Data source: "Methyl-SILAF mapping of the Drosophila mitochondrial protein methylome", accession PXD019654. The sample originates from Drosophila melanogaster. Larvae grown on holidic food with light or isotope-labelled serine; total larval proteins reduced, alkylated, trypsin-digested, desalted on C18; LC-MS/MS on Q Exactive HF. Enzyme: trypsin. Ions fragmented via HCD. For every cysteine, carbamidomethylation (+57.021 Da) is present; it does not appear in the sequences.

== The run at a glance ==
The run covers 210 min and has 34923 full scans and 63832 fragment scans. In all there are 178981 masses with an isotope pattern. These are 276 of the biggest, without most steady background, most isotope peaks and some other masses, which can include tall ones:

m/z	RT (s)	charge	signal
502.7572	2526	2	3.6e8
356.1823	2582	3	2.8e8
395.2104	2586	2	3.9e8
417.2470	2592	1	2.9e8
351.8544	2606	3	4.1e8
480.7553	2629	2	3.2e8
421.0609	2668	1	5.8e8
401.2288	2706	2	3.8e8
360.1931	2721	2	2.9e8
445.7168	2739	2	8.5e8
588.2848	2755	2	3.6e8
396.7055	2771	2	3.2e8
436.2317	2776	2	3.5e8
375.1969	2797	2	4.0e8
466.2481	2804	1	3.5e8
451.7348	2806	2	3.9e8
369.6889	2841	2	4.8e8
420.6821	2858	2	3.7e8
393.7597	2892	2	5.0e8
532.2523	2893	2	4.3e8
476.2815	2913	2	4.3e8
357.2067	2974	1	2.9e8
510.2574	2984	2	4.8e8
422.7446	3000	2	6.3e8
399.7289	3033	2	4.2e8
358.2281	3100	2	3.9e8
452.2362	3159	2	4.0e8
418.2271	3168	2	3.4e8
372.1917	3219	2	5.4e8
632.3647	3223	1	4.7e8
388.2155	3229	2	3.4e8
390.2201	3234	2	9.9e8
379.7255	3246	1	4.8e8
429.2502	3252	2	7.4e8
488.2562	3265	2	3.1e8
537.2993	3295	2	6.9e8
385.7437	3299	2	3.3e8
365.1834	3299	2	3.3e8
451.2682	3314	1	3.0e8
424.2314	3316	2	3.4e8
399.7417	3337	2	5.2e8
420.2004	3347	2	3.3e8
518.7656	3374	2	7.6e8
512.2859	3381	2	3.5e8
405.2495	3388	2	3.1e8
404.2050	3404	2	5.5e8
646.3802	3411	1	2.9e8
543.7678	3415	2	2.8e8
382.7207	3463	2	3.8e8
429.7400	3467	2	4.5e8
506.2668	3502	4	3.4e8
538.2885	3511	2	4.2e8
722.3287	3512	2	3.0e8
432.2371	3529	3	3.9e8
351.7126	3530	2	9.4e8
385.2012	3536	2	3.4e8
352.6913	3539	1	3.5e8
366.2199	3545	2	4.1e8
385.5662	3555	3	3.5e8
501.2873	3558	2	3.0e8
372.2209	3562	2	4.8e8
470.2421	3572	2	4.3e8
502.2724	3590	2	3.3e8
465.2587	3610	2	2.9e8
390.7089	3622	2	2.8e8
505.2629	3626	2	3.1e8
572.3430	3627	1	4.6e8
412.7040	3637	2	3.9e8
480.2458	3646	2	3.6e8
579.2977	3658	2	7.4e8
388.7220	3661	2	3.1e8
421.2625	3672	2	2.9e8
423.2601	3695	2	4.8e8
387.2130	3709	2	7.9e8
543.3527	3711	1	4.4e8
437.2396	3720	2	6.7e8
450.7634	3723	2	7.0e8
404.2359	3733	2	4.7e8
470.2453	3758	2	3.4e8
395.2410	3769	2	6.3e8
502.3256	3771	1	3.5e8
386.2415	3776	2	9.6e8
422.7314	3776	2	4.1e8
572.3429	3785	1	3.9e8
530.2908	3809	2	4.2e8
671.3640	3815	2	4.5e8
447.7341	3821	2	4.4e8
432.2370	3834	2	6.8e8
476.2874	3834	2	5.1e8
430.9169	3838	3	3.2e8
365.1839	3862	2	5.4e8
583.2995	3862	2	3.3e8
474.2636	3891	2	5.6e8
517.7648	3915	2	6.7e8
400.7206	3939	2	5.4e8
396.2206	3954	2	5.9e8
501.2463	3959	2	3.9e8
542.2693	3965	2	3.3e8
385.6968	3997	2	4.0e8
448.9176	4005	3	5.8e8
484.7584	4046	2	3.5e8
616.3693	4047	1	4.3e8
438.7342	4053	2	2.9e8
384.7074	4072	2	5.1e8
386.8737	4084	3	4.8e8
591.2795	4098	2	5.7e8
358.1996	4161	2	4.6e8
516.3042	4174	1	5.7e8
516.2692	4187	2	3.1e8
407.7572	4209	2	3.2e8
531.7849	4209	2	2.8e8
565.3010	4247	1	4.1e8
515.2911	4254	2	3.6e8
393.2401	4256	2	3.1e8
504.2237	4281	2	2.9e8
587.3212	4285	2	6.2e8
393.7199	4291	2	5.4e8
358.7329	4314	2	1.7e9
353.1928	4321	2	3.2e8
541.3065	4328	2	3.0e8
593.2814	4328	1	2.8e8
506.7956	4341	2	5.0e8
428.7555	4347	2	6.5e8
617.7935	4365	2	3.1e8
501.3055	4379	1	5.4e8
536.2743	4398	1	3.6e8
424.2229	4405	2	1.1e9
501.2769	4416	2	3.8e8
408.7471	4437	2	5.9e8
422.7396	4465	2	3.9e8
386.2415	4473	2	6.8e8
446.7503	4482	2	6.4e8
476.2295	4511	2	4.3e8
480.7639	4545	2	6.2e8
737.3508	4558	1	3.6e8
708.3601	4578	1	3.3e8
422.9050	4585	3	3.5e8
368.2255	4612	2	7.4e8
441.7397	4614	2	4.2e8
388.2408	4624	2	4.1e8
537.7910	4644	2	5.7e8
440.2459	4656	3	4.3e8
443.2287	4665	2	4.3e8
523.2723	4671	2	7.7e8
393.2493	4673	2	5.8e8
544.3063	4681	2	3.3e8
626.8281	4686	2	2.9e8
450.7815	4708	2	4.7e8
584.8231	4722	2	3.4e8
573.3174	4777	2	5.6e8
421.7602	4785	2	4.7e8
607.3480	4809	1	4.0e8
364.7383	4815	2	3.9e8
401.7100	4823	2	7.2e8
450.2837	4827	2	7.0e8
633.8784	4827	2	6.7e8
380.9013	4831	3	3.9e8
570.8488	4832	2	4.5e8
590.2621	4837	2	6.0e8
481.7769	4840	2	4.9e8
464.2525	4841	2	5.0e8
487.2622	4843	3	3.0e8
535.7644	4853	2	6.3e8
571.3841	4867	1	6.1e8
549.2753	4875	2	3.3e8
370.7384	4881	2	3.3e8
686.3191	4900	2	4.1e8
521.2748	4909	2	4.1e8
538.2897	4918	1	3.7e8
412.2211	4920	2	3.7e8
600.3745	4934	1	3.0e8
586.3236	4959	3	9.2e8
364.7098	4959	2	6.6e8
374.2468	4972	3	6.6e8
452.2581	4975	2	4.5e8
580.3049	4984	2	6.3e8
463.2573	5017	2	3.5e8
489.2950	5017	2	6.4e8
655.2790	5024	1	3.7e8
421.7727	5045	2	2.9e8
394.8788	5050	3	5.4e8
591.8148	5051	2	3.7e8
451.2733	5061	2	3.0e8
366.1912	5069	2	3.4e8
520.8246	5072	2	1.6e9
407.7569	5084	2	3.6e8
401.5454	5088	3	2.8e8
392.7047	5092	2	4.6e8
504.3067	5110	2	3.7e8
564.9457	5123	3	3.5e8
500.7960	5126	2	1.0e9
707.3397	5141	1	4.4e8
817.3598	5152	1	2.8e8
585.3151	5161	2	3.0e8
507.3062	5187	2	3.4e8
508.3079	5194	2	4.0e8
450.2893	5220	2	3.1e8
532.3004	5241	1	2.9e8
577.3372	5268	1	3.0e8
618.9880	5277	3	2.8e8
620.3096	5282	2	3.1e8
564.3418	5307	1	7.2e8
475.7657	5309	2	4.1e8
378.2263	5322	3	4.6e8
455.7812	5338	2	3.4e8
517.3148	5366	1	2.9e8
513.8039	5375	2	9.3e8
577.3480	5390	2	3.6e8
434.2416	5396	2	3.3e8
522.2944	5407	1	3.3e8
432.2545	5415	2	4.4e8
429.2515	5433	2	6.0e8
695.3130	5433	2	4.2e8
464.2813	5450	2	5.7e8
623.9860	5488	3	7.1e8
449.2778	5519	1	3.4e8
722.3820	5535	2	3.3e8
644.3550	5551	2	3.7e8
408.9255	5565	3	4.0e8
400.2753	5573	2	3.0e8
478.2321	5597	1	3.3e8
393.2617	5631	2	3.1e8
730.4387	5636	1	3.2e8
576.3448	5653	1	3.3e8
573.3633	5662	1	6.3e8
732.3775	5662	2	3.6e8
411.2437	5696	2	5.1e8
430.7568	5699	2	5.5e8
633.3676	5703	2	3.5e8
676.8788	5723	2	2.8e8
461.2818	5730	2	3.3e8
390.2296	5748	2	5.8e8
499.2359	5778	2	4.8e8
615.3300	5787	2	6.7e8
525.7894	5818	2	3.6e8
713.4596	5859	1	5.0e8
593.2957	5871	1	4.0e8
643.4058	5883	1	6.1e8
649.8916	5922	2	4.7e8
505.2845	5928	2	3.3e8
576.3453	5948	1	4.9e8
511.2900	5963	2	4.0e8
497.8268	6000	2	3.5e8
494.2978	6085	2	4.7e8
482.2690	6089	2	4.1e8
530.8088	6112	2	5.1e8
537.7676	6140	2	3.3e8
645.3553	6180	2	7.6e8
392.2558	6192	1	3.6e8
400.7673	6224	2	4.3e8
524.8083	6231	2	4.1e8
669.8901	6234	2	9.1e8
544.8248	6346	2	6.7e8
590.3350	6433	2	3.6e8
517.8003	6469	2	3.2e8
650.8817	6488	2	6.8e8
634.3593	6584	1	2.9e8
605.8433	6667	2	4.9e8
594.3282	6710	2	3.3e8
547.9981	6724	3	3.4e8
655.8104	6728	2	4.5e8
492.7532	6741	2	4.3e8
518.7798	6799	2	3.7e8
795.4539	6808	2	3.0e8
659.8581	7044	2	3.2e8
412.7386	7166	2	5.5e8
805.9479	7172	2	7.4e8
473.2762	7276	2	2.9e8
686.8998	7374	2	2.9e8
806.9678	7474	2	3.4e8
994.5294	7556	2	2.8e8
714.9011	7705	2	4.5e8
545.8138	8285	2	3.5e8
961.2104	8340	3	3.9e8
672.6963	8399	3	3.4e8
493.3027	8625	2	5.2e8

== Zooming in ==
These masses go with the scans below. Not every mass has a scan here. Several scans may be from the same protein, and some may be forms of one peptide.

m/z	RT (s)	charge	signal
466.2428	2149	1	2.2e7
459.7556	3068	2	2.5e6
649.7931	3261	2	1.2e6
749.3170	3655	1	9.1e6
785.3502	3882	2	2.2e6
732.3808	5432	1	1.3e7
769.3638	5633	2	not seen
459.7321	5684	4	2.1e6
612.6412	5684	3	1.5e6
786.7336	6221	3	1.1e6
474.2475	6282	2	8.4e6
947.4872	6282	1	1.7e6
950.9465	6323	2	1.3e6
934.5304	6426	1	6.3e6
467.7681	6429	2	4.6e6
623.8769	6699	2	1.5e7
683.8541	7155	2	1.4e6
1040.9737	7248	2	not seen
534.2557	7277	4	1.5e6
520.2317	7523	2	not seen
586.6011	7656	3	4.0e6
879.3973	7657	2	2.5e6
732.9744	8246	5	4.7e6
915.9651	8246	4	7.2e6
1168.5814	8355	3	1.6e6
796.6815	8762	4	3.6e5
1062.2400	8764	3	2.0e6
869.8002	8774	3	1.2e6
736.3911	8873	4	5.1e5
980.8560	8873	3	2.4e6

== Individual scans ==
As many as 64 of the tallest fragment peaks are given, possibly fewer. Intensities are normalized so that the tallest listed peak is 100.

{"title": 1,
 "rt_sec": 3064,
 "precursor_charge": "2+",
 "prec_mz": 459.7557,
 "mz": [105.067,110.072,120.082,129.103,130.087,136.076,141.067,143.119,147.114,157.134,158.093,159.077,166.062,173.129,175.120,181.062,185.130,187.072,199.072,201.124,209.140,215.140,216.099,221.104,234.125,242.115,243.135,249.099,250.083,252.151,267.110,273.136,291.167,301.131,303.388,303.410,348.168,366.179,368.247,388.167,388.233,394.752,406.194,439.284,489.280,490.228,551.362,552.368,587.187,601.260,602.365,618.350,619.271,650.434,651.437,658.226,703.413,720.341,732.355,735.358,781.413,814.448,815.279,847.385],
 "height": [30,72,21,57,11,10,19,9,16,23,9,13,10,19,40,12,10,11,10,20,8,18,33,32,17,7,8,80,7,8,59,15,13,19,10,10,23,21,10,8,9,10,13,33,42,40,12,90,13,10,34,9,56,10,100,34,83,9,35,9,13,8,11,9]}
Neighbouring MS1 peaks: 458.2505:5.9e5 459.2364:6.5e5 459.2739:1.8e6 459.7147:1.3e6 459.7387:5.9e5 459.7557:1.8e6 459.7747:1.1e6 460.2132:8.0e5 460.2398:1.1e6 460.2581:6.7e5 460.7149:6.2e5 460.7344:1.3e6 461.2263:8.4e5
Assigned peaks: y1 at 175.120 | y3 at 388.233 | y4 at 489.280 | y5 at 602.365 | y6 at 703.413 | b2 at 216.099 | y1-NH3 at 158.093 | y7-NH3 at 814.448 | b2-NH3 at 199.072
Proposed peptide: SQTLTVNR, 0.99
Protein: Elongation factor G, mitochondrial (mEFG1, Q9VM33)

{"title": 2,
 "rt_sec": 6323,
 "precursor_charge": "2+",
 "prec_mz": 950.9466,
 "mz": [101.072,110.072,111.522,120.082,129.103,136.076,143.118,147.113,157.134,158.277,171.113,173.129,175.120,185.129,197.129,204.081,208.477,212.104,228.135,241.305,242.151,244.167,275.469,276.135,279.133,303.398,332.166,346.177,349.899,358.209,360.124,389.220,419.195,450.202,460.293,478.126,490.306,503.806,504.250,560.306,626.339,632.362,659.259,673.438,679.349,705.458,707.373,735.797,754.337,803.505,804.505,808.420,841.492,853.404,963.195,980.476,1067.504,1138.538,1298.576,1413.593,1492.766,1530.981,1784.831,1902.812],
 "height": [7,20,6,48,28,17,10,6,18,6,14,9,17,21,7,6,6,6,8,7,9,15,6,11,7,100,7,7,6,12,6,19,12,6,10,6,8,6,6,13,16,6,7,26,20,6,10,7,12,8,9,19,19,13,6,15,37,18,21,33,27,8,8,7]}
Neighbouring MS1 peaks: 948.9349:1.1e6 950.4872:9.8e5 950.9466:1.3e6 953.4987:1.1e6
Assigned peaks: y1 at 147.113 | y2 at 244.167 | y3 at 358.209 | y5 at 560.306 | y6 at 707.373 | y7 at 808.420 | y9 at 980.476 | y10 at 1067.504 | y11 at 1138.538 | y12 at 1298.576 | y13 at 1413.593 | b2 at 185.129 | b4 at 389.220 | y1-H2O at 129.103 | a2 at 157.134 | int FGVD at 419.195 | immonium F at 120.082
Proposed peptide: ALFGVDCASGDTFTTNPK, 0.99
Protein: Elongation factor G, mitochondrial (mEFG1, Q9VM33)

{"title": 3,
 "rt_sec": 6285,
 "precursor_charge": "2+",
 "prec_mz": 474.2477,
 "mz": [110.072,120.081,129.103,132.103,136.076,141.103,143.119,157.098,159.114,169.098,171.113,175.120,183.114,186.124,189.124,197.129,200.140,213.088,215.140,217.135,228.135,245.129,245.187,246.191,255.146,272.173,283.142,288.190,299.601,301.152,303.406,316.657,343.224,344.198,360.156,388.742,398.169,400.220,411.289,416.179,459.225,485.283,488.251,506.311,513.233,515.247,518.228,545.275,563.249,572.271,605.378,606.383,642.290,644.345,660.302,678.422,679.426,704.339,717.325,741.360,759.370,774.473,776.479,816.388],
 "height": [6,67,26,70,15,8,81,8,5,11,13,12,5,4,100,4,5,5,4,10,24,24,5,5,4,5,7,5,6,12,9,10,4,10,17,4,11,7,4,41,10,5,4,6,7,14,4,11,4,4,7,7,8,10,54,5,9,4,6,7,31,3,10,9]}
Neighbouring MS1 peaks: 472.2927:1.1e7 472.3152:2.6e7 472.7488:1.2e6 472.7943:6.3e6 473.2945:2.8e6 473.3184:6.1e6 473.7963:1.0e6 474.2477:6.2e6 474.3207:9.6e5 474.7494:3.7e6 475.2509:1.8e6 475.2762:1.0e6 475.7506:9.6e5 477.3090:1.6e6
Assigned peaks: y1 at 132.103 | y2 at 189.124 | y3 at 288.190 | b3 at 301.152 | b4 at 416.179 | b5 at 513.233 | b6 at 660.302 | b7 at 759.370 | b8 at 816.388 | y2-H2O at 171.113 | b3-H2O at 283.142 | b4-H2O at 398.169 | b6-H2O at 642.290 | b7-H2O at 741.360 | int VG-CO at 129.103 | int VG at 157.098 | int GK at 186.124 | int DP at 213.088 | int PF-CO at 217.135 | int PF at 245.129 | int PFV at 344.198 | int DPF at 360.156 | int DPFV at 459.225 | int KDPF at 488.251 | immonium F at 120.081
Proposed peptide: DGKDPFVGL, 0.99
Protein: Elongation factor G, mitochondrial (mEFG1, Q9VM33)

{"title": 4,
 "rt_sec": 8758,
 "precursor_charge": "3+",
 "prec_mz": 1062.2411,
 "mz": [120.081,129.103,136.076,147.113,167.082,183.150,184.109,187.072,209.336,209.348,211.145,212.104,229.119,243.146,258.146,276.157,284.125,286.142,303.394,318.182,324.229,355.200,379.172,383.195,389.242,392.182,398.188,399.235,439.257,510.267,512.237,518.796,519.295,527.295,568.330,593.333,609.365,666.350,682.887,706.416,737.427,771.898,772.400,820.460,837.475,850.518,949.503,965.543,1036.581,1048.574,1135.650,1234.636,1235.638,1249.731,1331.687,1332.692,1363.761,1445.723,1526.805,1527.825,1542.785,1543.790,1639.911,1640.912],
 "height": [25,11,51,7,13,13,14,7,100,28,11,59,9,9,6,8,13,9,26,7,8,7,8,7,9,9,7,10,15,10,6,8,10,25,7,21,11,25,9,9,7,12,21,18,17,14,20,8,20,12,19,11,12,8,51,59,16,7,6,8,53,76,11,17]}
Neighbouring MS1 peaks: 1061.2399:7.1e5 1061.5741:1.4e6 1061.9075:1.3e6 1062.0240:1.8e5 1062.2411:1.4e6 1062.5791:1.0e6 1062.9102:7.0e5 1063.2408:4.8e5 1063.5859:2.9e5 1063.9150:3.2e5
Assigned peaks: y1 at 147.113 | y2 at 276.157 | y3 at 389.242 | y5 at 593.333 | y6 at 706.416 | y7 at 820.460 | y8 at 949.503 | y9 at 1048.574 | y11 at 1234.636 | y12 at 1331.687 | y12 2+ at 666.350 | y13 at 1445.723 | y14 at 1542.785 | y14 2+ at 771.898 | b2 at 243.146 | b4 at 399.235 | b5 at 527.295 | b7 at 737.427 | b8 at 850.518 | b9 at 965.543 | b10 at 1036.581 | b10 2+ at 518.796 | b11 at 1135.650 | b11 2+ at 568.330 | b13 at 1363.761 | b15 at 1639.911 | y1-H2O at 129.103 | y2-H2O at 258.146 | b5-NH3 at 510.267 | int PL-CO at 183.150 | int PN-CO at 184.109 | int DA at 187.072 | int PL at 211.145 | int PN at 212.104 | int LD at 229.119 | int PGE at 284.125 | int DAV at 286.142 | int LGF at 318.182 | int PLL at 324.229 | int PGEV at 383.195 | int LDY at 392.182 | int PLLD at 439.257 | int PGEVE at 512.237 | int PLLDAV at 609.365 | immonium F at 120.081 | immonium Y at 136.076 | b10 2+ 13C at 519.295 | y14 2+ 13C at 772.400 | y11 13C at 1235.638 | y12 13C at 1332.692 | y14 13C at 1543.790 | b15 13C at 1640.912
Proposed peptide: NKGVQPLLDAVLDYLPNPGEVENLGFIEK with an M+3 precursor, 0.99
Protein: Elongation factor G, mitochondrial (mEFG1, Q9VM33)

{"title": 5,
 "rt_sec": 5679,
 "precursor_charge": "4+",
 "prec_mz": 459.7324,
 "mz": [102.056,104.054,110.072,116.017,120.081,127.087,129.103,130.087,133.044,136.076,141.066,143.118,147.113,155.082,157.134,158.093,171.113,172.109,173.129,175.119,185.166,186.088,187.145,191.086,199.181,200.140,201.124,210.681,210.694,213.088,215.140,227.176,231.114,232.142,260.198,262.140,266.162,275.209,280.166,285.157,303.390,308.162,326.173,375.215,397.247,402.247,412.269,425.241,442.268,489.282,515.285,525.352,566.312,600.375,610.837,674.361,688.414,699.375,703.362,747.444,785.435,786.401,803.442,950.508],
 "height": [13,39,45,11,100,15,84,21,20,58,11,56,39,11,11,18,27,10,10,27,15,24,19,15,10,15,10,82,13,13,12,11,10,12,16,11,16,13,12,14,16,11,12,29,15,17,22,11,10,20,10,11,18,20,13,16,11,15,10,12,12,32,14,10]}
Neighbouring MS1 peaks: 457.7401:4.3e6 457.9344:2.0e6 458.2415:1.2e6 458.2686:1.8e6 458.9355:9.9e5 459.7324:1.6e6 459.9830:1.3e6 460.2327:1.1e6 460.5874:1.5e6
Assigned peaks: y1 at 147.113 | y2 at 275.209 | y3 at 412.269 | y4 at 525.352 | y5 at 688.414 | y6 at 803.442 | y7 at 950.508 | y1-H2O at 129.103 | y1-NH3 at 130.087 | y6-H2O at 785.435 | b2-H2O at 213.088 | b3-H2O at 326.173 | b4-H2O at 425.241 | a1 at 102.056 | immonium H at 110.072 | immonium F at 120.081 | immonium C(cam) at 133.044 | immonium Y at 136.076
Proposed peptide: ETLVGPCEFDYLHKK, 0.99
Protein: Elongation factor G, mitochondrial (mEFG1, Q9VM33)

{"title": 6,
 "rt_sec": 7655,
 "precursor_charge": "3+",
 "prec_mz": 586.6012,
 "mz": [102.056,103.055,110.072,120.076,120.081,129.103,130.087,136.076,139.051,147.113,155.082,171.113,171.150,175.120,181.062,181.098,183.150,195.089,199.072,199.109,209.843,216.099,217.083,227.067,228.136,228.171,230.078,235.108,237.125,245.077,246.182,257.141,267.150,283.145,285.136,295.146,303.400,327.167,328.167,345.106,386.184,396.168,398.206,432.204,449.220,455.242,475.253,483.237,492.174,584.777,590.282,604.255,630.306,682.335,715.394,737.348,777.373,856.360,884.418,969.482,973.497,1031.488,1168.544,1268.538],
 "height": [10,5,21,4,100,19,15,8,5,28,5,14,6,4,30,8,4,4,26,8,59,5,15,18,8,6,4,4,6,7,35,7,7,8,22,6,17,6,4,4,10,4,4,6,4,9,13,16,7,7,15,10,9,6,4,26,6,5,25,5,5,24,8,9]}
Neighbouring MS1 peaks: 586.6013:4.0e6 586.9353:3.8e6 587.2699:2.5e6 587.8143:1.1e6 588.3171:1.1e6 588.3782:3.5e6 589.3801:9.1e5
Assigned peaks: y1 at 147.113 | y2 at 246.182 | y4 at 475.253 | y5 at 590.282 | y6 at 737.348 | y7 at 884.418 | y8 at 1031.488 | y9 at 1168.544 | y9 2+ at 584.777 | b2 at 245.077 | y1-H2O at 129.103 | y1-NH3 at 130.087 | y2-H2O at 228.171 | b2-H2O at 227.067 | b7-H2O at 856.360 | a1 at 102.056 | a2 at 217.083 | int PT-CO at 171.113 | int PT-H2O at 181.098 | int PT at 199.109 | int DN at 230.078 | int FH-CO at 257.141 | int FF-CO at 267.150 | int FH at 285.136 | int FF at 295.146 | int DND at 345.106 | int TFH at 386.184 | int FHF at 432.204 | int PTFH at 483.237 | int FDND at 492.174 | int PTFHF at 630.306 | int PTFHFF at 777.373 | immonium H at 110.072 | immonium F at 120.081
Proposed peptide: EDPTFHFFFDNDVK, 0.99
Protein: Elongation factor G, mitochondrial (mEFG1, Q9VM33)

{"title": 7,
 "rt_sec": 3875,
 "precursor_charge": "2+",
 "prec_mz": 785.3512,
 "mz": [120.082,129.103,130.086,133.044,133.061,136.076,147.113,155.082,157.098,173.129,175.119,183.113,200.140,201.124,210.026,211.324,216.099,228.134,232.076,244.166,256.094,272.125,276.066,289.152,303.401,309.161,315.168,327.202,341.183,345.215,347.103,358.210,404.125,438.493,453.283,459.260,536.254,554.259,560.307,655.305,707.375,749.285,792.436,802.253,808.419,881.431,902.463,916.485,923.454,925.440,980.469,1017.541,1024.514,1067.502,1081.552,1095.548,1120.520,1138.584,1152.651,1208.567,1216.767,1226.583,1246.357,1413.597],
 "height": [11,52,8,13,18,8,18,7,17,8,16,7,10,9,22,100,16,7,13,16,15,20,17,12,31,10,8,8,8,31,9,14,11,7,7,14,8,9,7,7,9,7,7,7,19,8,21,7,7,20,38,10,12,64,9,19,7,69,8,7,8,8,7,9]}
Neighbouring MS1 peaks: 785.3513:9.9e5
Compared with scan 2, this peptide measures about 331.19 Da lighter. The peaks in common include that scan's y2, y3, y5, y6, y7, y9, y10 and y13.
Assigned peaks: y1 at 147.113 | y2 at 244.166 | y3 at 358.210 | y4 at 459.260 | y5 at 560.307 | y6 at 707.375 | y7 at 808.419 | y8 at 923.454 | y9 at 980.469 | y10 at 1067.502 | y13 at 1413.597 | b2 at 157.098 | b3 at 272.125 | y1-NH3 at 130.086 | y3-NH3 at 341.183 | y11-H2O at 1120.520 | a2 at 129.103 | int ASG at 216.099 | int DCA at 347.103 | immonium F at 120.082 | immonium C(cam) at 133.044
Proposed peptide: GVDCASGDTFTTNPK, 0.99
Protein: Elongation factor G, mitochondrial (mEFG1, Q9VM33)

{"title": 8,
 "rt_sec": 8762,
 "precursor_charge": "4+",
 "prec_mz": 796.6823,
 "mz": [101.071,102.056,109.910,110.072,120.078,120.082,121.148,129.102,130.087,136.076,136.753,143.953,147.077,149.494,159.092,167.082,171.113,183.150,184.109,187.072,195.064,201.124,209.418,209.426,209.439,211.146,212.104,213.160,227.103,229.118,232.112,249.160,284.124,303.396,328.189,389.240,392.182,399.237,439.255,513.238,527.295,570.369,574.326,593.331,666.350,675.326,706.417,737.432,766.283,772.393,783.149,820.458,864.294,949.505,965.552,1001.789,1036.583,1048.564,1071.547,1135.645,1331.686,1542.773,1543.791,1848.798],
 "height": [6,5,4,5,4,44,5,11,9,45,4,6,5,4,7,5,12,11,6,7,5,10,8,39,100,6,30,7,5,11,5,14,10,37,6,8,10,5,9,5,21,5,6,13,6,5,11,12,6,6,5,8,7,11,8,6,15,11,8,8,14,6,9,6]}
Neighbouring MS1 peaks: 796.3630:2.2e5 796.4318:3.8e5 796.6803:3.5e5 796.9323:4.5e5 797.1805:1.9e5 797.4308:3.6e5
Assigned peaks: y3 at 389.240 | y5 at 593.331 | y6 at 706.417 | y7 at 820.458 | y8 at 949.505 | y9 at 1048.564 | y12 at 1331.686 | y12 2+ at 666.350 | y14 at 1542.773 | b4 at 399.237 | b5 at 527.295 | b7 at 737.432 | b9 at 965.552 | b10 at 1036.583 | b11 at 1135.645 | y1-H2O at 129.102 | y1-NH3 at 130.087 | int PGE at 284.124 | int VLD at 328.189 | int LDY at 392.182 | int PLLD at 439.255 | immonium Q at 101.071 | immonium E at 102.056 | immonium F at 120.082 | immonium Y at 136.076
Proposed peptide: NKGVQPLLDAVLDYLPNPGEVENLGFIEK with an M+2 precursor, 0.95; else NKGVQPLLDAVLDYLPN(deam)PGEVENLGFIEK with an M+1 precursor, 0.05
Deamidation and a 13C precursor both add about 1 Da.
Protein: Elongation factor G, mitochondrial (mEFG1, Q9VM33)

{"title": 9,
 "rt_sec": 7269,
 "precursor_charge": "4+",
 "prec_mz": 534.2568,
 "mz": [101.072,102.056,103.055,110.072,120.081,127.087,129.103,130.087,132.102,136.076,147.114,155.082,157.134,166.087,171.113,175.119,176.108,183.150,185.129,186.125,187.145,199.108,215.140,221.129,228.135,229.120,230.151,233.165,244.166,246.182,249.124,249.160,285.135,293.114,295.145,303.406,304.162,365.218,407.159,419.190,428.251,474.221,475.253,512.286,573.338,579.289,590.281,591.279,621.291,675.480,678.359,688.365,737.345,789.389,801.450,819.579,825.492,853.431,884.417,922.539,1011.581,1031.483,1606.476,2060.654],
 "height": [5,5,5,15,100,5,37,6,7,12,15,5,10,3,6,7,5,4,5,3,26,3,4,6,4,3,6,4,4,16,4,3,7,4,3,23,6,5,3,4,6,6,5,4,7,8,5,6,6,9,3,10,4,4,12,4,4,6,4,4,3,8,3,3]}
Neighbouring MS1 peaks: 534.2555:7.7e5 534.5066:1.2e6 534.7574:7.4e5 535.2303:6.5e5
Against scan 6, this peptide measures about 376.22 Da heavier. The peaks in common include that scan's y1, y2, y4, y5, y6, y7 and y8. Shifted by that mass: scan 6's b2 to 621.291 (b5 here).
Assigned peaks: y1 at 147.114 | y2 at 246.182 | y4 at 475.253 | y5 at 590.281 | y6 at 737.345 | y7 at 884.417 | y8 at 1031.483 | b2 at 249.124 | b5 at 621.291 | y1-H2O at 129.103 | y1-NH3 at 130.087 | a2 at 221.129 | int TKED at 474.221 | immonium E at 102.056 | immonium H at 110.072 | immonium F at 120.081
Proposed peptide: FTKEDPTFHFFFDNDVK, 0.99
Protein: Elongation factor G, mitochondrial (mEFG1, Q9VM33)

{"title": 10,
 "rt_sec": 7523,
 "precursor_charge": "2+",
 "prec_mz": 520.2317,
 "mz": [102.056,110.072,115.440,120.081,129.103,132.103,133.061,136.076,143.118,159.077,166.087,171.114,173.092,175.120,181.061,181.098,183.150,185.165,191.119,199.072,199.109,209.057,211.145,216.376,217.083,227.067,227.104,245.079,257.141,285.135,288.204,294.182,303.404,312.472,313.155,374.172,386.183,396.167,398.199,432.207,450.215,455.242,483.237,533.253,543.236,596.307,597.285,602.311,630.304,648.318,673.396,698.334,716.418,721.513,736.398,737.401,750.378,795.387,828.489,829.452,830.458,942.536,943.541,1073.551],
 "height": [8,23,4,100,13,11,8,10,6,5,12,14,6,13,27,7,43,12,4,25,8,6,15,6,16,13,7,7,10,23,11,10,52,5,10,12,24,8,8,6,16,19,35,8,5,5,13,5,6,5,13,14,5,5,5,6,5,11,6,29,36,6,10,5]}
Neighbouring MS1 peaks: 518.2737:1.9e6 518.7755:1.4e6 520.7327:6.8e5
Against scan 6, the neutral mass is about 718.33 Da lighter. Recurring here: that scan's b2. Moved by the same mass: that scan's y7 to 166.087 (y1 here), y8 to 313.155 (y2 here), y9 to 450.215 (y3 here).
Assigned peaks: y1 at 166.087 | y2 at 313.155 | y3 at 450.215 | y4 at 597.285 | y5 at 698.334 | y6 at 795.387 | y6 2+ at 398.199 | b2 at 245.079 | y3-H2O at 432.207 | b2-H2O at 227.067 | a1 at 102.056 | a2 at 217.083 | int TFH at 386.183 | int PTFH at 483.237 | int TFHF at 533.253 | int PTFHF at 630.304 | immonium H at 110.072 | immonium F at 120.081
Proposed peptide: EDPTFHFF, 0.95
Protein: Elongation factor G, mitochondrial (mEFG1, Q9VM33)

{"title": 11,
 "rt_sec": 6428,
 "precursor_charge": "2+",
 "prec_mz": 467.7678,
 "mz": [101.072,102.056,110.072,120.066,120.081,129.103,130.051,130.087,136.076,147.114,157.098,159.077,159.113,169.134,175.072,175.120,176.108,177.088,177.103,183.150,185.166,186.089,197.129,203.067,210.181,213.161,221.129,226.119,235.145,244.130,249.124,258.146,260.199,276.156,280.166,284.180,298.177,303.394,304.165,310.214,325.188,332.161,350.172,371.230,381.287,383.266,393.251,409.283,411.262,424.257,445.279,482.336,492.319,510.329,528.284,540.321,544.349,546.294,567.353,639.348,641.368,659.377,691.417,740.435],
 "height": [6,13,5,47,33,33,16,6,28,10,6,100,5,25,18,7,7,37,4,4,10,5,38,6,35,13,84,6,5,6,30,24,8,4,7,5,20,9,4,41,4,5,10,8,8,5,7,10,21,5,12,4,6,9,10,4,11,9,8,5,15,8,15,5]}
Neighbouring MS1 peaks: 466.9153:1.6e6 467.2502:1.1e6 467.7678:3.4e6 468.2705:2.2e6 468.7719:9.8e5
Assigned peaks: y1 at 120.066 | y2 at 177.088 | y3 at 276.156 | b2 at 249.124 | b3 at 350.172 | b5 at 546.294 | b6 at 659.377 | y1-H2O at 102.056 | y2-H2O at 159.077 | y3-H2O at 258.146 | y4-H2O at 371.230 | y6-H2O at 567.353 | b3-H2O at 332.161 | b5-H2O at 528.284 | b6-H2O at 641.368 | b7-H2O at 740.435 | a2 at 221.129 | int VG-CO at 129.103 | int VG at 157.098 | int PV-CO at 169.134 | int VL-CO at 185.166 | int PV at 197.129 | int VL at 213.161 | int TPV-H2O at 280.166 | int TPV at 298.177 | int PVL at 310.214 | int PVLV at 409.283 | int TPVL at 411.262 | immonium F at 120.081
Proposed peptide: TFTPVLVGT, 0.99
Protein: Elongation factor G, mitochondrial (mEFG1, Q9VM33)

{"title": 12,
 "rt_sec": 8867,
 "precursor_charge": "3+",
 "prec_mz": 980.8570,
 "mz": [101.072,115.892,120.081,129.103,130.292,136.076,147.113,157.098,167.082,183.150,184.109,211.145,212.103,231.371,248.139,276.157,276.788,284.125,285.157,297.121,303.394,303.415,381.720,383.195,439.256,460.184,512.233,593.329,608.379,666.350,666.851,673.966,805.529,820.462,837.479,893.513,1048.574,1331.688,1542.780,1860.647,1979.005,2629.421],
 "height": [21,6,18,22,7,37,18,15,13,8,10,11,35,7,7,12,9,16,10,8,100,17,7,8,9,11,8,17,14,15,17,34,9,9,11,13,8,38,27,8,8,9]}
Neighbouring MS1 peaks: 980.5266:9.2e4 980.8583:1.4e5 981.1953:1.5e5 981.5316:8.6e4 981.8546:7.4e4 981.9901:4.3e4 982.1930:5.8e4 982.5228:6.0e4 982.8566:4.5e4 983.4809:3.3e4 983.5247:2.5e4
Assigned peaks: y1 at 147.113 | y2 at 276.157 | y5 at 593.329 | y7 at 820.462 | y9 at 1048.574 | y12 at 1331.688 | y12 2+ at 666.350 | y14 at 1542.780 | b2 at 157.098 | b3 at 285.157 | b6 at 608.379 | b9 at 893.513 | a2 at 129.103 | int PGE at 284.125 | int PGEV at 383.195 | int PLLD at 439.256 | immonium Q at 101.072 | immonium F at 120.081 | immonium Y at 136.076 | y12 2+ 13C at 666.851
Proposed peptide: GVQPLLDAVLDYLPNPGEVENLGFIEK with an M+1 precursor, 0.90
Protein: Elongation factor G, mitochondrial (mEFG1, Q9VM33)

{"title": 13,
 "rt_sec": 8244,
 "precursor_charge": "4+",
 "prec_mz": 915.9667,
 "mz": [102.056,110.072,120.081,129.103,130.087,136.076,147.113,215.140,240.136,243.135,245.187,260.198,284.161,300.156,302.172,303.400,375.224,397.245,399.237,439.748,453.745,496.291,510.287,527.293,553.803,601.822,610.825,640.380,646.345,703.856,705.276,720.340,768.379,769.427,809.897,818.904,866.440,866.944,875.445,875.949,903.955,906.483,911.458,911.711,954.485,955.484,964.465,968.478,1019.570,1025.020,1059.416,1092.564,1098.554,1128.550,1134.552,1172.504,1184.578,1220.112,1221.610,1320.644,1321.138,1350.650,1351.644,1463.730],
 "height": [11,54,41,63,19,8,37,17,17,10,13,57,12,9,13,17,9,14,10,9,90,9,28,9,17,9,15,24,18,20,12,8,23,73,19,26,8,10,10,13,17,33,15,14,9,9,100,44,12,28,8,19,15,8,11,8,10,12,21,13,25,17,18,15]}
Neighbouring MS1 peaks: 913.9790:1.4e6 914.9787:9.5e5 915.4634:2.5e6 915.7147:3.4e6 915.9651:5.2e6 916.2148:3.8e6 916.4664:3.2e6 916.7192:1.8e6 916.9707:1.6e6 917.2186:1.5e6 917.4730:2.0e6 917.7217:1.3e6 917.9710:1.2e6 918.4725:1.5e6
Assigned peaks: y1 at 147.113 | y2 at 260.198 | y3 at 375.224 | y6 at 720.340 | y8 at 964.465 | y9 at 1092.564 | y10 at 1221.610 | y11 at 1350.650 | y12 at 1463.730 | y16 2+ at 955.484 | y20 2+ at 1184.578 | y23 2+ at 1320.644 | b4 at 527.293 | b5 at 640.380 | b6 at 769.427 | b7 at 906.483 | b7 2+ at 453.745 | b8 at 1019.570 | b8 2+ at 510.287 | b9 2+ at 553.803 | b10 2+ at 610.825 | b11 2+ at 646.345 | b12 2+ at 703.856 | b13 2+ at 768.379 | b14 2+ at 818.904 | b15 2+ at 875.445 | b16 2+ at 903.955 | b17 2+ at 968.478 | b18 2+ at 1025.020 | b19 2+ at 1098.554 | y1-H2O at 129.103 | y1-NH3 at 130.087 | b10-H2O 2+ at 601.822 | b14-H2O 2+ at 809.897 | b15-H2O 2+ at 866.440 | int TL at 215.140 | int EL at 243.135 | int LGE at 300.156 | int PFTEDD at 705.276 | immonium E at 102.056 | immonium H at 110.072 | immonium F at 120.081 | b15-H2O 2+ 13C at 866.944 | b15 2+ 13C at 875.949 | y23 2+ 13C at 1321.138 | y11 13C at 1351.644
Proposed peptide: RQELIEHLSNADETLGELFLEEKPFTEDDIK with an M+2 precursor, 0.99
Protein: Elongation factor G, mitochondrial (mEFG1, Q9VM33)

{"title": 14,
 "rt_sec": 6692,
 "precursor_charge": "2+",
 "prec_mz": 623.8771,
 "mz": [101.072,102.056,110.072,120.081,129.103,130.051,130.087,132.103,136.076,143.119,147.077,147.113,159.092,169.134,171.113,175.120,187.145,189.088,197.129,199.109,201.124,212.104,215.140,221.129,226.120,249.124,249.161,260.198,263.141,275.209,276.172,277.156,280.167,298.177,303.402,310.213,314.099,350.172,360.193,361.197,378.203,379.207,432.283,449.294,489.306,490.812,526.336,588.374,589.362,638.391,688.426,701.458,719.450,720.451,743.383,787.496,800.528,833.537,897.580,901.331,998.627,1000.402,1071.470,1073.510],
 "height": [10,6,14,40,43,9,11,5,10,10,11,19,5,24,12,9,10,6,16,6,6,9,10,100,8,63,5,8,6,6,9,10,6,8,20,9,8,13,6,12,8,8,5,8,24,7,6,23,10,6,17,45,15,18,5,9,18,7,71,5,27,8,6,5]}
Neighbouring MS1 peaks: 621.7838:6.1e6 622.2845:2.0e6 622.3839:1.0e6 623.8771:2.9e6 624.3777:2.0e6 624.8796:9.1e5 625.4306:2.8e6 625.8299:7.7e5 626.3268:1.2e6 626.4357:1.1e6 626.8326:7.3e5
Relative to scan 11, the neutral mass is about 312.22 Da heavier. Recurring here: that scan's b2 and b3. Moved by the same mass: scan 11's y1 to 432.283 (y4 here), y2 to 489.306 (y5 here), y3 to 588.374 (y6 here).
Assigned peaks: y1 at 147.113 | y2 at 260.198 | y4 at 432.283 | y5 at 489.306 | y6 at 588.374 | y7 at 701.458 | y8 at 800.528 | y9 at 897.580 | y9 2+ at 449.294 | y10 at 998.627 | b2 at 249.124 | b3 at 350.172 | y1-H2O at 129.103 | y1-NH3 at 130.087 | y10-H2O 2+ at 490.812 | a2 at 221.129 | int PV-CO at 169.134 | int TP-CO at 171.113 | int PV at 197.129 | int TP at 199.109 | int TPV-H2O at 280.167 | int TPV at 298.177 | int PVL at 310.213 | immonium F at 120.081
Proposed peptide: TFTPVLVGTALK, 0.99
Protein: Elongation factor G, mitochondrial (mEFG1, Q9VM33)

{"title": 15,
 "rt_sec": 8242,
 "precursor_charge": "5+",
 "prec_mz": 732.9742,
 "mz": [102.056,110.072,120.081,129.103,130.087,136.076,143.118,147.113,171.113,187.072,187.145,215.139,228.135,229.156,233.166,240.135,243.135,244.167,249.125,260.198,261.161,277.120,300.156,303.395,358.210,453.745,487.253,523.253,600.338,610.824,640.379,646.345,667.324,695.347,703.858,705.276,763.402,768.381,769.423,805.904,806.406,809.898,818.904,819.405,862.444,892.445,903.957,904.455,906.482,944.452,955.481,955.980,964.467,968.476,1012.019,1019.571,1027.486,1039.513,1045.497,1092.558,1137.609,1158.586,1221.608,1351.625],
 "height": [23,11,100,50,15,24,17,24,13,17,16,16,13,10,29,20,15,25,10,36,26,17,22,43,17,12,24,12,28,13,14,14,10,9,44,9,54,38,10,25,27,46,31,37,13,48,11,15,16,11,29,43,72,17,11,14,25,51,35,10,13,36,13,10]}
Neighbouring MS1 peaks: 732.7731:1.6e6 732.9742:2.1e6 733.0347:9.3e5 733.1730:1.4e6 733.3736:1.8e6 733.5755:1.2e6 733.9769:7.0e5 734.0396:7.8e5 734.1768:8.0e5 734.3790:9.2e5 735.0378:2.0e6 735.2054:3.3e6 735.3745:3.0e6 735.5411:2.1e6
Assigned peaks: y1 at 147.113 | y2 at 260.198 | y8 at 964.467 | y9 at 1092.558 | y10 at 1221.608 | y13 2+ at 805.904 | y14 2+ at 862.444 | y16 2+ at 955.481 | y17 2+ at 1012.019 | b5 at 640.379 | b6 at 769.423 | b7 at 906.482 | b7 2+ at 453.745 | b8 at 1019.571 | b10 2+ at 610.824 | b11 2+ at 646.345 | b12 2+ at 703.858 | b13 2+ at 768.381 | b14 2+ at 818.904 | b16 2+ at 903.957 | b17 2+ at 968.476 | y1-H2O at 129.103 | y1-NH3 at 130.087 | b12-NH3 2+ at 695.347 | b14-H2O 2+ at 809.898 | int LG-CO at 143.118 | int LG at 171.113 | int AD at 187.072 | int TL-CO at 187.145 | int TL at 215.139 | int LF-CO at 233.166 | int EL at 243.135 | int FT at 249.125 | int LF at 261.161 | int LGE at 300.156 | int PFTEDD at 705.276 | immonium E at 102.056 | immonium H at 110.072 | immonium F at 120.081 | y13 2+ 13C at 806.406 | b14 2+ 13C at 819.405 | b16 2+ 13C at 904.455 | y16 2+ 13C at 955.980
Proposed peptide: RQELIEHLSNADETLGELFLEEKPFTEDDIK with an M+2 precursor, 0.99
Protein: Elongation factor G, mitochondrial (mEFG1, Q9VM33)

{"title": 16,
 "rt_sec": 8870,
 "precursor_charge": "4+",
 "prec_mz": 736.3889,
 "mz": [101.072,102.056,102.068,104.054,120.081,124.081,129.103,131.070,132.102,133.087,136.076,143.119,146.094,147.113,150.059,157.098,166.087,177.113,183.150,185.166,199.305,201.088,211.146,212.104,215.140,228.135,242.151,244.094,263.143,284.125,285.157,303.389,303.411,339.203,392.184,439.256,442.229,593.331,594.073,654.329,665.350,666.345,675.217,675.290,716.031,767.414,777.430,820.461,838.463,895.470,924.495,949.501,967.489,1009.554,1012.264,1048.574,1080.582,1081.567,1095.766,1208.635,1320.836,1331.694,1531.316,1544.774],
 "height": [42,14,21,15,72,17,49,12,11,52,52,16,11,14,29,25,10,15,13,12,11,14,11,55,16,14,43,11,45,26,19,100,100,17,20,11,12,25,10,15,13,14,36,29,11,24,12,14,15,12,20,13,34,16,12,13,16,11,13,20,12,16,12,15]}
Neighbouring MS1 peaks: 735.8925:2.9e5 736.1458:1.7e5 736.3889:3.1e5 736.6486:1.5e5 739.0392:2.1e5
Assigned peaks: y1 at 147.113 | y5 at 593.331 | y7 at 820.461 | y8 at 949.501 | y9 at 1048.574 | y12 at 1331.694 | y12 2+ at 666.345 | b2 at 157.098 | b3 at 285.157 | a2 at 129.103 | int PGE at 284.125 | int QPL at 339.203 | int LDY at 392.184 | int PLLD at 439.256 | immonium Q at 101.072 | immonium E at 102.056 | immonium F at 120.081 | immonium Y at 136.076
Proposed peptide: GVQPLLDAVLDYLPN(deam)PGEVENLGFIEK with an M+2 precursor, 0.65; else GVQPLLDAVLDYLPNPGEVENLGFIEK with an M+3 precursor, 0.20; else anything else, 0.15
Deamidation and a 13C precursor both add about 1 Da.
Protein: Elongation factor G, mitochondrial (mEFG1, Q9VM33)

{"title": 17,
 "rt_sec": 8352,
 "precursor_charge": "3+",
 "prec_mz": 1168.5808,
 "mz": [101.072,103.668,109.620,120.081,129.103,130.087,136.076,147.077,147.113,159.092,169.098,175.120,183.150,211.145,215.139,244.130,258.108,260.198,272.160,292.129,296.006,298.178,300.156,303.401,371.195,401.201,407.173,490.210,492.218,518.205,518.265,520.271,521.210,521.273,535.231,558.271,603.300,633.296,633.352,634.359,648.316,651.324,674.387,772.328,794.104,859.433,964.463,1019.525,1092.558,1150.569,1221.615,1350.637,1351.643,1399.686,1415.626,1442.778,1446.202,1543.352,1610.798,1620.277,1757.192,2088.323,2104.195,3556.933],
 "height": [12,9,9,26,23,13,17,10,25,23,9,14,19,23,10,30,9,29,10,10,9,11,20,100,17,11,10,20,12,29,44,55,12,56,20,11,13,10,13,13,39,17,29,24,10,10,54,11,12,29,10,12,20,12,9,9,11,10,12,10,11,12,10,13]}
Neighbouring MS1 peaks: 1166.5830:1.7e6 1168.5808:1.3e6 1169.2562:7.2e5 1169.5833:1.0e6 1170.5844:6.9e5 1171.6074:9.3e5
Assigned peaks: y1 at 147.113 | y2 at 260.198 | y8 at 964.463 | y9 at 1092.558 | y10 at 1221.615 | y11 at 1350.637 | y13 at 1610.798 | b2 at 258.108 | b3 at 371.195 | y1-H2O at 129.103 | y1-NH3 at 130.087 | a1 at 101.072 | immonium F at 120.081 | y11 13C at 1351.643
Proposed peptide: QELIEHLSNADETLGELFLEEKPFTEDDIK with an M+1 precursor, 0.75; else QELIEHLSN(deam)ADETLGELFLEEKPFTEDDIK, 0.15
Deamidation and a 13C precursor both add about 1 Da.
Protein: Elongation factor G, mitochondrial (mEFG1, Q9VM33)

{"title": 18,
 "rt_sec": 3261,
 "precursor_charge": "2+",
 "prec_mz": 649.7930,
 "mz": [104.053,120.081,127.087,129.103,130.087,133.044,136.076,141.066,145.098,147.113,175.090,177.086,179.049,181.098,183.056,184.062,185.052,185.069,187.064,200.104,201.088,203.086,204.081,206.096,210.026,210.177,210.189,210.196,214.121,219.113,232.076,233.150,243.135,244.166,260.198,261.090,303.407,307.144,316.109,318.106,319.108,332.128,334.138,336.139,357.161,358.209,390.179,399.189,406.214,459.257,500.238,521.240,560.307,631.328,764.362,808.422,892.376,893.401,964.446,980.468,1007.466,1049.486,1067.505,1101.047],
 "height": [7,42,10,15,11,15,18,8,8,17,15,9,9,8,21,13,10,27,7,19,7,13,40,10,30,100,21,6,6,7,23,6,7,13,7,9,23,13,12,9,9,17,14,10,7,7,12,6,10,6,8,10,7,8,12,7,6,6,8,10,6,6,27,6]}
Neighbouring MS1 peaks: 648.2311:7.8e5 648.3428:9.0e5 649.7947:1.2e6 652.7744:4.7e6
Against scan 7, the neutral mass is about 271.12 Da lighter. Shared peaks include scan 7's y1, y2, y3, y4, y5, y7, y9 and y10.
Assigned peaks: y1 at 147.113 | y2 at 244.166 | y3 at 358.209 | y4 at 459.257 | y5 at 560.307 | y7 at 808.422 | y9 at 980.468 | y10 at 1067.505 | b2 at 232.076 | b3 at 319.108 | y1-H2O at 129.103 | y1-NH3 at 130.087 | y10-H2O at 1049.486 | a1 at 133.044 | a2 at 204.081 | immonium F at 120.081
Proposed peptide: CASGDTFTTNPK, 0.99
Protein: Elongation factor G, mitochondrial (mEFG1, Q9VM33)

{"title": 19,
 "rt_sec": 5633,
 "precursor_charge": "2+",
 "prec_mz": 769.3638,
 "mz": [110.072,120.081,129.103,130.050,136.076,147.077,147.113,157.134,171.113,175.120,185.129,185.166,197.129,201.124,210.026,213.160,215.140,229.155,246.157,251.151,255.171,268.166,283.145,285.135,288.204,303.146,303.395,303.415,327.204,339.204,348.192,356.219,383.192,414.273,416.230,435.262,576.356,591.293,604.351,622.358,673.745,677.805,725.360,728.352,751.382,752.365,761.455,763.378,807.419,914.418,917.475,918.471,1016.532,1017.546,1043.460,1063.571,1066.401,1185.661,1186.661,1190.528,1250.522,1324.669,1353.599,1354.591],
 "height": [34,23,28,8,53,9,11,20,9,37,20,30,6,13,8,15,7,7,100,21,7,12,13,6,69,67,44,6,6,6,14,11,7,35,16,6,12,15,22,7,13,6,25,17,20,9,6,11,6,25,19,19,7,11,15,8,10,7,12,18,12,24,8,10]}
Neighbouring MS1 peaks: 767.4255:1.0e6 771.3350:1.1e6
Assigned peaks: y1 at 175.120 | y2 at 288.204 | y5 at 591.293 | y6 at 728.352 | y8 at 914.418 | y9 at 1043.460 | y10 at 1190.528 | y11 at 1353.599 | b2 at 185.129 | b3 at 348.192 | b11 at 1250.522 | a2 at 157.134 | immonium H at 110.072 | immonium F at 120.081 | immonium Y at 136.076 | y11 13C at 1354.591
Proposed peptide: AIYFEGEHGMDIR, 0.99
Protein: Elongation factor G, mitochondrial (mEFG1, Q9VM33)

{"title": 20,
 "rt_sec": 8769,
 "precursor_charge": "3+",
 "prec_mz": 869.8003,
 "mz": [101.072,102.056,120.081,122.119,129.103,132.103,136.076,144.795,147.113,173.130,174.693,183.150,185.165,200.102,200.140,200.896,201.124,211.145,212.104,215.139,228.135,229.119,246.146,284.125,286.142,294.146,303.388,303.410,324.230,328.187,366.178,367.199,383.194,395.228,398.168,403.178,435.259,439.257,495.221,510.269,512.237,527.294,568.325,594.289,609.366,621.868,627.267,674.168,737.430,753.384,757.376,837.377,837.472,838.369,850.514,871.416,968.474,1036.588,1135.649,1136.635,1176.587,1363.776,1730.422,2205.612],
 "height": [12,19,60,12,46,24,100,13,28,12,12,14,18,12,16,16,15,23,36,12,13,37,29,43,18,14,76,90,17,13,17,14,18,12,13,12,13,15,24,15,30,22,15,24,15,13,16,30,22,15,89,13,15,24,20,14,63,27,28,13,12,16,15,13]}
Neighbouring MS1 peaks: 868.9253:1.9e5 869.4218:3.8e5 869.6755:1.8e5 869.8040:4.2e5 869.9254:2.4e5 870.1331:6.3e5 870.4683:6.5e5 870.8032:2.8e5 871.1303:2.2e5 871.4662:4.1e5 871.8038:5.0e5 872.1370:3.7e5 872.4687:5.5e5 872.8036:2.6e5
Assigned peaks: y1 at 132.103 | y2 at 246.146 | y7 at 757.376 | y8 at 871.416 | y9 at 968.474 | b5 at 527.294 | b7 at 737.430 | b8 at 850.514 | b10 at 1036.588 | b11 at 1135.649 | b11 2+ at 568.325 | b13 at 1363.776 | y2-H2O at 228.135 | y2-NH3 at 229.119 | b5-NH3 at 510.269 | int PGE at 284.125 | int DAV at 286.142 | int PLL at 324.230 | int VLD at 328.187 | int PNPG at 366.178 | int PGEV at 383.194 | int NPGE at 398.168 | int PLLD at 439.257 | int PNPGE at 495.221 | int PGEVE at 512.237 | int PNPGEV at 594.289 | int PLLDAV at 609.366 | immonium Q at 101.072 | immonium E at 102.056 | immonium Y at 136.076
Proposed peptide: NKGVQPLLDAVLDYLPNPGEVENL, 0.90
Protein: Elongation factor G, mitochondrial (mEFG1, Q9VM33)

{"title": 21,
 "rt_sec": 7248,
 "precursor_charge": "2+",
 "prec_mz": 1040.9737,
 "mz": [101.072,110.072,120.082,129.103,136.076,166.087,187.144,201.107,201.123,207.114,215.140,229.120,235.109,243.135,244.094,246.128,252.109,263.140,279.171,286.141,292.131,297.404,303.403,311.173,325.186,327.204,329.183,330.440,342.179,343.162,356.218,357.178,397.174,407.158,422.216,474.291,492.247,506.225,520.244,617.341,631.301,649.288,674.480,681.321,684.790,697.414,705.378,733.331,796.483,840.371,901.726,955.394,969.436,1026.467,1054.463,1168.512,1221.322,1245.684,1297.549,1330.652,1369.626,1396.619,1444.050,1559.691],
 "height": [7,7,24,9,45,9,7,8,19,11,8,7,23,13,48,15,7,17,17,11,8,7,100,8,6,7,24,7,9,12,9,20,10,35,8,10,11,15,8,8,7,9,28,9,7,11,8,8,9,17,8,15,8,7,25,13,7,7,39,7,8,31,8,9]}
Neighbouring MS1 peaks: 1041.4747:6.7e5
Assigned peaks: y1 at 166.087 | y2 at 279.171 | b7 at 840.371 | b8 at 955.394 | b9 at 1054.463 | b10 at 1168.512 | b11 at 1297.549 | b11 2+ at 649.288 | b12 at 1396.619 | b13 at 1559.691 | a9 at 1026.467 | int AGD at 244.094 | int GDI at 286.141 | int YAG at 292.131 | int VNE at 343.162 | int AGDI at 357.178 | int YAGD at 407.158 | int NEVY at 506.225 | immonium Q at 101.072 | immonium H at 110.072 | immonium F at 120.082 | immonium Y at 136.076
Proposed peptide: LHSNQMEDVNEVYAGDIF, 0.99
Protein: Elongation factor G, mitochondrial (mEFG1, Q9VM33)

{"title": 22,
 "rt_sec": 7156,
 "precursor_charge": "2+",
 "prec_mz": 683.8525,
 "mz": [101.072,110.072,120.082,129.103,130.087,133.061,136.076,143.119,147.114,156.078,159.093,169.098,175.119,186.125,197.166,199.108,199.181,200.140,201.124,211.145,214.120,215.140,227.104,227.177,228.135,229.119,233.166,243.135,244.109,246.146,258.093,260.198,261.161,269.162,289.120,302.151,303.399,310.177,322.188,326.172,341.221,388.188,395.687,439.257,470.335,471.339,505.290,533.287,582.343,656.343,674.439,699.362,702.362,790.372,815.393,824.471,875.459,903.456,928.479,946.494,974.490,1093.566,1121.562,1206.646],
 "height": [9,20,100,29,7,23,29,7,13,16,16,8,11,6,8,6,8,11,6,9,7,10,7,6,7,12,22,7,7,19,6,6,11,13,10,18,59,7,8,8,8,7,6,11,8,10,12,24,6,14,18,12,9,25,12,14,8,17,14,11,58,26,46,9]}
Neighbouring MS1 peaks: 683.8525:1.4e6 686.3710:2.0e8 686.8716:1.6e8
Assigned peaks: y1 at 133.061 | y2 at 246.146 | b4 at 533.287 | b6 at 790.372 | b6 2+ at 395.687 | b7 at 903.456 | b8 at 974.490 | b9 at 1121.562 | y2-H2O at 228.135 | y2-NH3 at 229.119 | a4 at 505.290 | a7 at 875.459 | a8 at 946.494 | a9 at 1093.566 | immonium F at 120.082 | immonium Y at 136.076
Proposed peptide: RYNVPCLAFIN, 0.99
Protein: Elongation factor G, mitochondrial (mEFG1, Q9VM33)

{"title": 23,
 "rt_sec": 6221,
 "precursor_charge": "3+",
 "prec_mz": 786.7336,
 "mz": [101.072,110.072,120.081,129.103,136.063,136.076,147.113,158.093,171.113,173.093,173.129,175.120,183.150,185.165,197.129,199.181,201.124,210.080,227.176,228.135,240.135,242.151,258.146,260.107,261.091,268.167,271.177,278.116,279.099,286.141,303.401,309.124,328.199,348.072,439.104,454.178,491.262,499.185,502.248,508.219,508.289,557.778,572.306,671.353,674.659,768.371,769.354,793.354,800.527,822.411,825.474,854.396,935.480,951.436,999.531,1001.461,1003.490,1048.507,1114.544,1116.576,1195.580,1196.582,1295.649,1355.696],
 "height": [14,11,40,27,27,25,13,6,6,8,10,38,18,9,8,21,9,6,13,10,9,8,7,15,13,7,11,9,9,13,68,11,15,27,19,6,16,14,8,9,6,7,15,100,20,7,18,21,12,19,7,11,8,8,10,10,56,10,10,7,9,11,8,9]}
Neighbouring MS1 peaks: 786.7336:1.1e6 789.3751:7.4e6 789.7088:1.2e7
Assigned peaks: y1 at 147.113 | y4 at 508.219 | y7 at 793.354 | y9 at 1003.490 | y9 2+ at 502.248 | y10 at 1116.576 | b8 at 854.396 | b9 at 1001.461 | b10 at 1114.544 | b10 2+ at 557.778 | b12 at 1355.696 | y1-H2O at 129.103 | int PIG at 268.167 | int GVE at 286.141 | immonium Q at 101.072 | immonium H at 110.072 | immonium F at 120.081
Proposed peptide: SKMNHNAAFIQLPIGVESNCK, 0.90
Protein: Elongation factor G, mitochondrial (mEFG1, Q9VM33)

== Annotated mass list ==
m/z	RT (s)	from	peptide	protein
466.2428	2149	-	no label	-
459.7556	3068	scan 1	SQTLTVNR	mEFG1
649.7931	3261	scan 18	CASGDTFTTNPK	mEFG1
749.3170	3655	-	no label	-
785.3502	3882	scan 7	GVDCASGDTFTTNPK	mEFG1
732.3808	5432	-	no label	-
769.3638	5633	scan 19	AIYFEGEHGMDIR	mEFG1
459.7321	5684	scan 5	ETLVGPCEFDYLHKK	mEFG1
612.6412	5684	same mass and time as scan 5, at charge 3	ETLVGPCEFDYLHKK	mEFG1
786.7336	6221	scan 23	SKMNHNAAFIQLPIGVESNCK	mEFG1
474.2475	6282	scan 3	DGKDPFVGL	mEFG1
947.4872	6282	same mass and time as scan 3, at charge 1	DGKDPFVGL	mEFG1
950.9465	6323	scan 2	ALFGVDCASGDTFTTNPK	mEFG1
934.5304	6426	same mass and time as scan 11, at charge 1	TFTPVLVGT	mEFG1
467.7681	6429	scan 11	TFTPVLVGT	mEFG1
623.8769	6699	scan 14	TFTPVLVGTALK	mEFG1
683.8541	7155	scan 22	RYNVPCLAFIN	mEFG1
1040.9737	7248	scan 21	LHSNQMEDVNEVYAGDIF	mEFG1
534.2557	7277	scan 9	FTKEDPTFHFFFDNDVK	mEFG1
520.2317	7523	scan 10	EDPTFHFF	mEFG1
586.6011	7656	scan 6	EDPTFHFFFDNDVK	mEFG1
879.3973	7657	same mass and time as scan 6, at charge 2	EDPTFHFFFDNDVK	mEFG1
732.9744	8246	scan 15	RQELIEHLSNADETLGELFLEEKPFTEDDIK with an M+2 precursor	mEFG1
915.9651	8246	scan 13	RQELIEHLSNADETLGELFLEEKPFTEDDIK with an M+2 precursor	mEFG1
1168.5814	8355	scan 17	QELIEHLSNADETLGELFLEEKPFTEDDIK with an M+1 precursor (uncertain)	mEFG1
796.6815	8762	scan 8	NKGVQPLLDAVLDYLPNPGEVENLGFIEK with an M+2 precursor	mEFG1
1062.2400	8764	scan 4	NKGVQPLLDAVLDYLPNPGEVENLGFIEK with an M+3 precursor	mEFG1
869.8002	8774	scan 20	NKGVQPLLDAVLDYLPNPGEVENL	mEFG1
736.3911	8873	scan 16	GVQPLLDAVLDYLPN(deam)PGEVENLGFIEK with an M+2 precursor (uncertain)	mEFG1
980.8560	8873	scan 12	GVQPLLDAVLDYLPNPGEVENLGFIEK with an M+1 precursor	mEFG1

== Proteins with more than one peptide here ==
- Scans 1, 2, 3, 4, 5, 6, 7, 8, 9, 10, 11, 12, 13, 14, 15, 16, 17, 18, 19, 20, 21, 22 and 23: 20 peptides of Elongation factor G, mitochondrial (mEFG1, Q9VM33). These scans cover residues 149-156, 160-170, 188-208, 218-230, 246-276, 287-327, 342-350, 395-430, 467-483 and 521-535 of its 745 residues.